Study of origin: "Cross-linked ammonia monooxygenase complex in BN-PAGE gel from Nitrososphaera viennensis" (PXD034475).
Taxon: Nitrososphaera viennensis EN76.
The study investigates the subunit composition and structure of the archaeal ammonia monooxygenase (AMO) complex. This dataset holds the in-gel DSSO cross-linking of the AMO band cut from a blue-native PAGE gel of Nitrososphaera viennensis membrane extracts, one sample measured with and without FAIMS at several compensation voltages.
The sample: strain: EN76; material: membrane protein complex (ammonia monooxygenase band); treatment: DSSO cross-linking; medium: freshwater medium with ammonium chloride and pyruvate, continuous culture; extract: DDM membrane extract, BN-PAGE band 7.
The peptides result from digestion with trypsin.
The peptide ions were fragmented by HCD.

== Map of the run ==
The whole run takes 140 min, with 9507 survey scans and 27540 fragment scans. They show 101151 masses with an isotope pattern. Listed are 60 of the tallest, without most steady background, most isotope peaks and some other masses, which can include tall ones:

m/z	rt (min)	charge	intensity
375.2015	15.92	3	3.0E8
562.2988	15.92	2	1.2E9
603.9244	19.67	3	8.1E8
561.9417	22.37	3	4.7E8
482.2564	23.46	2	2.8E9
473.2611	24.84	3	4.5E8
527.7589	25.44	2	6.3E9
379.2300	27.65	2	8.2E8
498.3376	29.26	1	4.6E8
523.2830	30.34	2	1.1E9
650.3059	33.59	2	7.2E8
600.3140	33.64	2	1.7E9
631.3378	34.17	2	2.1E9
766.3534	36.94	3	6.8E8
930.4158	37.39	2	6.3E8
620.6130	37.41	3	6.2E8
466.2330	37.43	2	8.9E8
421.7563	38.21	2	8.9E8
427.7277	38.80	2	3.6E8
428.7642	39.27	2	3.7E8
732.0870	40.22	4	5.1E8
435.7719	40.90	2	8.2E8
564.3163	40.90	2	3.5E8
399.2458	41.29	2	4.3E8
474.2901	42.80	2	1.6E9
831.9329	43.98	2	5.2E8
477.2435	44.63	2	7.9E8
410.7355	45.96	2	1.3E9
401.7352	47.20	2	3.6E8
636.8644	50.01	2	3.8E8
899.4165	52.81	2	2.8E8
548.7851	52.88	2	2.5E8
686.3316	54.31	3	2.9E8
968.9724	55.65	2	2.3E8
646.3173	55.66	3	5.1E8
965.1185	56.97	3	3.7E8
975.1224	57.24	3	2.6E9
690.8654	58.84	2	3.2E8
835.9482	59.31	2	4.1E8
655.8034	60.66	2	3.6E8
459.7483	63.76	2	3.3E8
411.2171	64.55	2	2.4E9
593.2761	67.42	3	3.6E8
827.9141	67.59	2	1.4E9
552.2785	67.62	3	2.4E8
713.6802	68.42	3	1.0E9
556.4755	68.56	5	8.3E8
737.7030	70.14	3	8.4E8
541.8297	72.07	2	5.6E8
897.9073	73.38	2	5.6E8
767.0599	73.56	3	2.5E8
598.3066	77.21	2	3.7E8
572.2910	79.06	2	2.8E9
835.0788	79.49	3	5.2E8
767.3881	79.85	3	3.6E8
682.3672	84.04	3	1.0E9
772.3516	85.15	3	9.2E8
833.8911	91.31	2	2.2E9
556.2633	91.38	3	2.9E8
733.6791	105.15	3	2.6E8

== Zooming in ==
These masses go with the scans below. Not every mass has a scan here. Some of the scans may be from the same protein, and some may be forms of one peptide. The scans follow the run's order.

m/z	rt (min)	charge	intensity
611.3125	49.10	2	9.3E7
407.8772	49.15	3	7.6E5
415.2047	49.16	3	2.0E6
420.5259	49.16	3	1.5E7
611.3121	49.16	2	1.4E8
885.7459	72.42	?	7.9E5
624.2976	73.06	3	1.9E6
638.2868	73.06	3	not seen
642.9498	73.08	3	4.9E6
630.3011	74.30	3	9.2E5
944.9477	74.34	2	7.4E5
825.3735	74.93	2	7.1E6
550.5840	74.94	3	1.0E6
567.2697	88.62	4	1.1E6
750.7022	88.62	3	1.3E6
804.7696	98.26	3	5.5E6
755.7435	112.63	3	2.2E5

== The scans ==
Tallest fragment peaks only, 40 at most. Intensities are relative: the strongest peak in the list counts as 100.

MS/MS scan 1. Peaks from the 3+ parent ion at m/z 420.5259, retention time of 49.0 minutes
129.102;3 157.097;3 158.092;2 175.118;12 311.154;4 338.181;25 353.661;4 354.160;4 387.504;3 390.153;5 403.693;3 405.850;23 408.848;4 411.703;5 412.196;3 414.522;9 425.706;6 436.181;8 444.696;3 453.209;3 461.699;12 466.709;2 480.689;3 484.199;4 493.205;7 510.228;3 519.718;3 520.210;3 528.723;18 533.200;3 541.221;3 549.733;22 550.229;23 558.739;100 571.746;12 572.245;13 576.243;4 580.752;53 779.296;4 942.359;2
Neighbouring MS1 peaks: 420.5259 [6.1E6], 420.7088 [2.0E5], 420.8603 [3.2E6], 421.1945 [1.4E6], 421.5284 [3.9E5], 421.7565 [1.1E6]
Proposed peptides: no reliable match

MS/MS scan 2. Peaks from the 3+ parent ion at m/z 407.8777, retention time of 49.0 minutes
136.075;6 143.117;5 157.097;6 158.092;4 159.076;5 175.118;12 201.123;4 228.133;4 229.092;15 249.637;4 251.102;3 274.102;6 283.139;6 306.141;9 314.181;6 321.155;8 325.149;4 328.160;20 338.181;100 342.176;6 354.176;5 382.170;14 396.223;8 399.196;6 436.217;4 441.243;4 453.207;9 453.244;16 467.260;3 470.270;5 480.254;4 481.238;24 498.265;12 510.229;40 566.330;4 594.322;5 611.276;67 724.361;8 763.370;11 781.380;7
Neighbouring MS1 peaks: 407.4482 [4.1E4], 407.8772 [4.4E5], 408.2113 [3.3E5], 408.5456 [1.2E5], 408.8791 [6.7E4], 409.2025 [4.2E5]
Proposed peptides:
#1 VGGNLGITGDYR, probability 99%
Marked peaks: y1 175.118, y2 338.181, y3 453.207, y4 510.229, y5 611.276, y5²⁺ 306.141, y6 724.361, y7 781.380, b2 157.097, b4 328.160, b5 441.243, b6 498.265, y1-NH3 158.092, y2-NH3 321.155, y7-H2O 763.370, b6-H2O 480.254, b6-NH3 481.238, b7-NH3 594.322, a6 470.270, int(TG) 159.076, int(NL) 228.133, int(GGN) 229.092, int(TGD) 274.102, int(GGNL) 342.176, imm(Y) 136.075

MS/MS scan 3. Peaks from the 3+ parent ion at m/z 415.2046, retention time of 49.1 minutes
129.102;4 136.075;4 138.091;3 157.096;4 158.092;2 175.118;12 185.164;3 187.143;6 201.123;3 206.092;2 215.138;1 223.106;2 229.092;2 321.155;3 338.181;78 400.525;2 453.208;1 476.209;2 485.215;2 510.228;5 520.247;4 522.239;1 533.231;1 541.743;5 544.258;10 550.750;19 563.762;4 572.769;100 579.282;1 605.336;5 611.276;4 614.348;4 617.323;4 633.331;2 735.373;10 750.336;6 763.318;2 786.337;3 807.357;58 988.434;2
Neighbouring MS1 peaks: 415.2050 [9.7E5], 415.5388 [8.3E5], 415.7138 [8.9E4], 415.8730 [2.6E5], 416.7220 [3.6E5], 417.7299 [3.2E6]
Proposed peptides: unknown

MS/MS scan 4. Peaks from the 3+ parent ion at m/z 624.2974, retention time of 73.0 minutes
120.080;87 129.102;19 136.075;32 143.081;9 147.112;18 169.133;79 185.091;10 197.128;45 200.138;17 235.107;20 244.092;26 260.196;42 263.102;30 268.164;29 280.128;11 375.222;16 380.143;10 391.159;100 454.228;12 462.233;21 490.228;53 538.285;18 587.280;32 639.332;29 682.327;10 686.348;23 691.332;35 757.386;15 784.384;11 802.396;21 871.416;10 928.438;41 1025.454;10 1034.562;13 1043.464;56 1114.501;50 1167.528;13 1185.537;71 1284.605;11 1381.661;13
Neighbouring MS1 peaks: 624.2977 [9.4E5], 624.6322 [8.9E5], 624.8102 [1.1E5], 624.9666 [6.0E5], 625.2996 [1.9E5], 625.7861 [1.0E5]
Proposed peptides:
#1 FDQVPVAADGS(-18.01)YTYDLK, probability 90%
Marked peaks: y1 147.112, y2 260.196, y3 375.222, y4 538.285, y5 639.332, y6 802.396, y7 871.416, y8 928.438, y9 1043.464, y10 1114.501, y11 1185.537, y12 1284.605, y13 1381.661, y13²⁺ 691.332, b2 263.102, b3 391.159, b4 490.228, b5 587.280, b6 686.348, b7 757.386, y1-H2O 129.102, y6-H2O 784.384, y9-H2O 1025.454, y11-H2O 1167.528, y13-H2O²⁺ 682.327, a2 235.107, a4 462.233, int(AA) 143.081, int(VP-CO) 169.133, int(VP) 197.128, int(DQ) 244.092, int(PVA) 268.164, int(TYD) 380.143, int(PVAAD) 454.228, imm(F) 120.080, imm(Y) 136.075

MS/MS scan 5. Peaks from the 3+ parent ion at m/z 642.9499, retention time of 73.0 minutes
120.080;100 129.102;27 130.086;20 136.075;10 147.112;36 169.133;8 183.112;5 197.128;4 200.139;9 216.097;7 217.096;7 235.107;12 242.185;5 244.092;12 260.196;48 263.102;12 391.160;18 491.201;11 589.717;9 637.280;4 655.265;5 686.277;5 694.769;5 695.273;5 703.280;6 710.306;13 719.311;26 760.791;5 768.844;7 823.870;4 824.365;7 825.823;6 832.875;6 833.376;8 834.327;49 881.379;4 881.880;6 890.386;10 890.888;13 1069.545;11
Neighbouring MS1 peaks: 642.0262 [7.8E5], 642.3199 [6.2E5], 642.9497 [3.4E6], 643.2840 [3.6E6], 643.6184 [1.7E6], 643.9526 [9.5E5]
Proposed peptides:
#1 FDQVPVAADGSYTYDLK with a calcium ion in place of two protons (+37.947 Da) (unlocalised), probability 40%
Marked peaks: y1 147.112, y2 260.196, y13²⁺ 719.311, y14²⁺ 768.844, y15²⁺ 832.875, y16²⁺ 890.386, b2 263.102, b3 391.160, y1-H2O 129.102, y1-NH3 130.086, y2-H2O 242.185, y13-H2O²⁺ 710.306, y15-H2O²⁺ 823.870, y15-NH3²⁺ 824.365, y16-H2O²⁺ 881.379, y16-NH3²⁺ 881.880, a2 235.107, precursor-NH3³⁺ 637.280, int(VP-CO) 169.133, int(VP) 197.128, int(DQ-CO) 216.097, int(DQ) 244.092, imm(F) 120.080, imm(Y) 136.075, y15²⁺+i 833.376, y16²⁺+i 890.888

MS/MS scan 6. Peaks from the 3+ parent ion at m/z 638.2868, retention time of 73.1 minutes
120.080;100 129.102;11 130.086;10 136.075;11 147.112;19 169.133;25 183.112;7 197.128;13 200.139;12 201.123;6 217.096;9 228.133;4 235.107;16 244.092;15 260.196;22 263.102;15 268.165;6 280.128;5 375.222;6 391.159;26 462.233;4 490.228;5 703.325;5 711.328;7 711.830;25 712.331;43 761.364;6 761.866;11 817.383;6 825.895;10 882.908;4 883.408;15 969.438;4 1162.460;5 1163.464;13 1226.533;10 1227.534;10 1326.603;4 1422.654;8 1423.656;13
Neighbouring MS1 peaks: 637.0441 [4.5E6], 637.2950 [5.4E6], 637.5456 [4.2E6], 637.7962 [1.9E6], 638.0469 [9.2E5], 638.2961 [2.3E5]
Against scan 4, this peptide measures about 41.97 Da heavier. The peaks in common include that scan's b2, b3, b4, y1, y2 and y3. Moved by the same mass, divided by the ion's charge: that scan's y13 to 1423.656, y13²⁺ to 712.331.
Proposed peptides:
#1 FDQVPVAADGSYTYDLK with an aluminium ion in place of three protons (+23.958 Da); the site is not settled, probability 90%
Marked peaks: y1 147.112, y2 260.196, y3 375.222, y11 1227.534, y12 1326.603, y13 1423.656, y13²⁺ 712.331, y14²⁺ 761.866, y15²⁺ 825.895, y16²⁺ 883.408, b2 263.102, b3 391.159, b4 490.228, y1-NH3 130.086, y13-H2O²⁺ 703.325, y15-NH3²⁺ 817.383, a2 235.107, imm(F) 120.080, imm(Y) 136.075

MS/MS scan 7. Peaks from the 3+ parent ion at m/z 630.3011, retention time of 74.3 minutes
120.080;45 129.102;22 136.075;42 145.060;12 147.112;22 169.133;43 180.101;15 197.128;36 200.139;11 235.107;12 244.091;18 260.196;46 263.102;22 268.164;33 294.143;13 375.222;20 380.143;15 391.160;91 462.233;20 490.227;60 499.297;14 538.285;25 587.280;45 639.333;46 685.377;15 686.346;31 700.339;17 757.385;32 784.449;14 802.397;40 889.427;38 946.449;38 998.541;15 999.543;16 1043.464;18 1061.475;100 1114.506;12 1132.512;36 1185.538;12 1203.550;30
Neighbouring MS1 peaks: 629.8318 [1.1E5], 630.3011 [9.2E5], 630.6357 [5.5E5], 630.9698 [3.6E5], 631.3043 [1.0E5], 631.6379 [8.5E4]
Relative to scan 4, the neutral mass is about 18.01 Da heavier. Recurring here: that scan's b6, b7, y1, y2, y3, y4, y5 and y6. Shifted by that mass: that scan's y7 to 889.427, y8 to 946.449, y9 to 1061.475, y10 to 1132.512, y11 to 1203.550.
Proposed peptides:
#1 FDQVPVAADGSYTYDLK, probability 99%
Marked peaks: y1 147.112, y2 260.196, y3 375.222, y4 538.285, y5 639.333, y6 802.397, y7 889.427, y8 946.449, y9 1061.475, y10 1132.512, y11 1203.550, y13²⁺ 700.339, b2 263.102, b3 391.160, b4 490.227, b5 587.280, b6 686.346, b7 757.385, y1-H2O 129.102, y9-H2O 1043.464, y10-H2O 1114.506, y11-H2O 1185.538, a2 235.107, a4 462.233, int(GS) 145.060, int(VP-CO) 169.133, int(VP) 197.128, int(DQ) 244.091, int(PVA) 268.164, int(TYD) 380.143, imm(F) 120.080, imm(Y) 136.075

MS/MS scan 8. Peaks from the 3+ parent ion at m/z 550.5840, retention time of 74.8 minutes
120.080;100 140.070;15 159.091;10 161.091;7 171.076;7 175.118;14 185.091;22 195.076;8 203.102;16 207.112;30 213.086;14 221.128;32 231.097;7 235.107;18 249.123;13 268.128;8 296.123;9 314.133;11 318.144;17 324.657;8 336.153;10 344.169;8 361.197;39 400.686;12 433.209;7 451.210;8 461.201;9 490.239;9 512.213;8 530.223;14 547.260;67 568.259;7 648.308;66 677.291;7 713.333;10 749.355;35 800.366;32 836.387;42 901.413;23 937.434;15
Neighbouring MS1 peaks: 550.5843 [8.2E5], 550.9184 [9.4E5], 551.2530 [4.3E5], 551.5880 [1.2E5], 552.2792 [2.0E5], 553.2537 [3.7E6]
Proposed peptides:
#1 ETTFSFTSTTGEWR, probability 99%
Marked peaks: y1 175.118, y2 361.197, y3 490.239, y4 547.260, y5 648.308, y5²⁺ 324.657, y6 749.355, y7 836.387, y8 937.434, b2 231.097, y2-NH3 344.169, b2-H2O 213.086, b3-H2O 314.133, b4-H2O 461.201, a2 203.102, int(FS-CO) 207.112, int(TF-CO) 221.128, int(FS) 235.107, int(TF) 249.123, int(TFS-H2O) 318.144, int(TFS) 336.153, imm(F) 120.080, imm(W) 159.091

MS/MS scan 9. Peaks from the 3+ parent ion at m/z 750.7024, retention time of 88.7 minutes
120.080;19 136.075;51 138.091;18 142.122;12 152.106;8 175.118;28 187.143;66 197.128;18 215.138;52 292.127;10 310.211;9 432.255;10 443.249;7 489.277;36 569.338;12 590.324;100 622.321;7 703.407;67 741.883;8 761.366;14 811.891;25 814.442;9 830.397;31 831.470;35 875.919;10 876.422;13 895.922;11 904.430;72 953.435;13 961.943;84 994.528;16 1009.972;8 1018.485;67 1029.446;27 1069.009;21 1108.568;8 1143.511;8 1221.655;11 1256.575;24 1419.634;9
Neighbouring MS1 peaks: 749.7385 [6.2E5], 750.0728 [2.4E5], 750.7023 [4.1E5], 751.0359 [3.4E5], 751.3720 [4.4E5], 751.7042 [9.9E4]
Proposed peptides:
#1 LTIDGQTYDINYQITGGSLR with a sodium ion in place of a proton (+21.982 Da); the site is not settled, probability 90%
Marked peaks: y1 175.118, y4 432.255, y5 489.277, y6 590.324, y7 703.407, y8 831.470, y9 994.528, y10 1108.568, y11 1221.655, y13²⁺ 761.366, y14²⁺ 811.891, y15²⁺ 875.919, y16²⁺ 904.430, y17²⁺ 961.943, y18²⁺ 1018.485, y19²⁺ 1069.009, b2 215.138, b4 443.249, b9 1029.446, b11 1256.575, b12 1419.634, y8-NH3 814.442, y16-NH3²⁺ 895.922, y17-NH3²⁺ 953.435, y18-NH3²⁺ 1009.972, b2-H2O 197.128, b3-H2O 310.211, a2 187.143, int(YQ) 292.127, imm(Y) 136.075, y15²⁺+i 876.422

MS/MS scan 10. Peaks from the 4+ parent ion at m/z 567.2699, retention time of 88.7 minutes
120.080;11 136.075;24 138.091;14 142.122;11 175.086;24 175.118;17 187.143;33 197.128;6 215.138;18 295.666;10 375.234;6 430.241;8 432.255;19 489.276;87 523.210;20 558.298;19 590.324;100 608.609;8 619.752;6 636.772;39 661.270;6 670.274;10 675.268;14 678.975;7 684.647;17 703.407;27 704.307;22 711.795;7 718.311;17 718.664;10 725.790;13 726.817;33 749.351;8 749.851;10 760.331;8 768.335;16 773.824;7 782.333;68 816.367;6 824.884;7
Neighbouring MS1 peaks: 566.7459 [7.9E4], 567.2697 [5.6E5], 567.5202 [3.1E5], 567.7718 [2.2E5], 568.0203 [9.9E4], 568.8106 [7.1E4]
Proposed peptides:
#1 LTIDGQTYDINYQITGGSLR, carrying a calcium ion in place of two protons (+37.947 Da) at an undetermined site, probability 40%
Marked peaks: y1 175.118, y3 375.234, y4 432.255, y5 489.276, y6 590.324, y6²⁺ 295.666, y7 703.407, b2 215.138, b2-H2O 197.128, a2 187.143, imm(Y) 136.075

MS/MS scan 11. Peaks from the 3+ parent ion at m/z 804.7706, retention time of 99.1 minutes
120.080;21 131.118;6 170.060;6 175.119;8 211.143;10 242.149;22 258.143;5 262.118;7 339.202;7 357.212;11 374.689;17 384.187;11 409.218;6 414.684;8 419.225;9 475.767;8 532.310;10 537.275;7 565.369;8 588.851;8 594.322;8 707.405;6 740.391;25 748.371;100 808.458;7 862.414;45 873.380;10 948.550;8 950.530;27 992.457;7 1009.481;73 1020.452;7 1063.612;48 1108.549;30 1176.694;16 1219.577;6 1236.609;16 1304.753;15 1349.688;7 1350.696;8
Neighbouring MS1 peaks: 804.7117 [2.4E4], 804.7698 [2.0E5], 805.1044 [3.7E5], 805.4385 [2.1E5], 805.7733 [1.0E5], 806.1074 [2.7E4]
Proposed peptides:
#1 VGVTPTGQPLILQVFNPNGAAYR, probability 99%
Marked peaks: y1 175.119, y3 409.218, y5 537.275, y7 748.371, y7²⁺ 374.689, y8 862.414, y9 1009.481, y10 1108.549, y11 1236.609, y12 1349.688, b4 357.212, b8 740.391, b10 950.530, b11 1063.612, b12 1176.694, b13 1304.753, y9-NH3 992.457, y11-NH3 1219.577, b4-H2O 339.202, b7-H2O 594.322, int(PL) 211.143, int(LQ) 242.149, int(GVT) 258.143, int(FN) 262.118, int(PTGQ) 384.187, int(PLILQ) 565.369, imm(F) 120.080, y12+i 1350.696

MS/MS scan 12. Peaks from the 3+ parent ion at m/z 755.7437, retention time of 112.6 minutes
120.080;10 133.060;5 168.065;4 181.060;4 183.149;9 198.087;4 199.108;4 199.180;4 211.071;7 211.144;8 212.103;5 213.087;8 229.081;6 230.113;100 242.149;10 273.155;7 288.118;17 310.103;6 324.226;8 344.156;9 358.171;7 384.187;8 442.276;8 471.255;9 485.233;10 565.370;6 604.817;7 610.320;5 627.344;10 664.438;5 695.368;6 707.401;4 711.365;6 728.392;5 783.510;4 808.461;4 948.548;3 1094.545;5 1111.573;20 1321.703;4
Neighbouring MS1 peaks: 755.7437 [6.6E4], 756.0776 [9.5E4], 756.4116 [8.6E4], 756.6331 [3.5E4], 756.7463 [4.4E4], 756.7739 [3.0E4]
Proposed peptides:
#1 ISGNVGVTPTGQPLILQVFNPN, probability 90%
Marked peaks: y1 133.060, y2 230.113, y3 344.156, b5 471.255, b7 627.344, b8 728.392, b12 1111.573, b14 1321.703, y2-H2O 212.103, y2-NH3 213.087, b7-NH3 610.320, b8-NH3 711.365, b12-NH3 1094.545, int(PL-CO) 183.149, int(TP) 199.108, int(PL) 211.144, int(LQ) 242.149, int(PLI) 324.226, int(SGNV) 358.171, int(PTGQ) 384.187, int(PLILQ) 565.370, int(PLILQV) 664.438, imm(F) 120.080

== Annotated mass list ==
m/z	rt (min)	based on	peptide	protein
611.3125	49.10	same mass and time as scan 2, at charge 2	VGGNLGITGDYR	PEFG-CTERM sorting domain-containing protein (A0A060HPV9)
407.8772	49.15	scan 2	VGGNLGITGDYR	PEFG-CTERM sorting domain-containing protein (A0A060HPV9)
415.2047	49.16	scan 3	unassigned	-
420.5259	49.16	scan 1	unassigned	-
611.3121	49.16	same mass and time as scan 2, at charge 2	VGGNLGITGDYR	PEFG-CTERM sorting domain-containing protein (A0A060HPV9)
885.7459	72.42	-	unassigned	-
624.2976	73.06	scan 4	FDQVPVAADGS(-18.01)YTYDLK	PEFG-CTERM sorting domain-containing protein (A0A060HPV9)
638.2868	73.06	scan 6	FDQVPVAADGSYTYDLK plus an aluminium ion in place of three protons (+23.958 Da), site not determined	PEFG-CTERM sorting domain-containing protein (A0A060HPV9)
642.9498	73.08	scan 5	FDQVPVAADGSYTYDLK + a calcium ion in place of two protons (+37.947 Da) (site open) (only a guess)	PEFG-CTERM sorting domain-containing protein (A0A060HPV9), if the peptide is right
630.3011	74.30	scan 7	FDQVPVAADGSYTYDLK	PEFG-CTERM sorting domain-containing protein (A0A060HPV9)
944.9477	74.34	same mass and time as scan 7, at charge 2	FDQVPVAADGSYTYDLK	PEFG-CTERM sorting domain-containing protein (A0A060HPV9)
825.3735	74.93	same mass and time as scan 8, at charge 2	ETTFSFTSTTGEWR	PEFG-CTERM sorting domain-containing protein (A0A060HPV9)
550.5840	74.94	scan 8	ETTFSFTSTTGEWR	PEFG-CTERM sorting domain-containing protein (A0A060HPV9)
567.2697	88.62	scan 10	LTIDGQTYDINYQITGGSLR + a calcium ion in place of two protons (+37.947 Da) (site open) (only a guess)	PEFG-CTERM sorting domain-containing protein (A0A060HPV9), if the peptide is right
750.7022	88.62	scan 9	LTIDGQTYDINYQITGGSLR with a sodium ion in place of a proton (+21.982 Da) (unlocalised)	PEFG-CTERM sorting domain-containing protein (A0A060HPV9)
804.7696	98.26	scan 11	VGVTPTGQPLILQVFNPNGAAYR	PEFG-CTERM sorting domain-containing protein (A0A060HPV9)
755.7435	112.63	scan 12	ISGNVGVTPTGQPLILQVFNPN	PEFG-CTERM sorting domain-containing protein (A0A060HPV9)

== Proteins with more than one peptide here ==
- Scans 2, 4, 6, 7, 8, 9, 11 and 12: 6 peptides of PEFG-CTERM sorting domain-containing protein (NVIE_013530, A0A060HPV9). These scans cover residues 50-105, 116-129 and 133-152 of its 271 residues. Scans 5 and 10 may belong here too.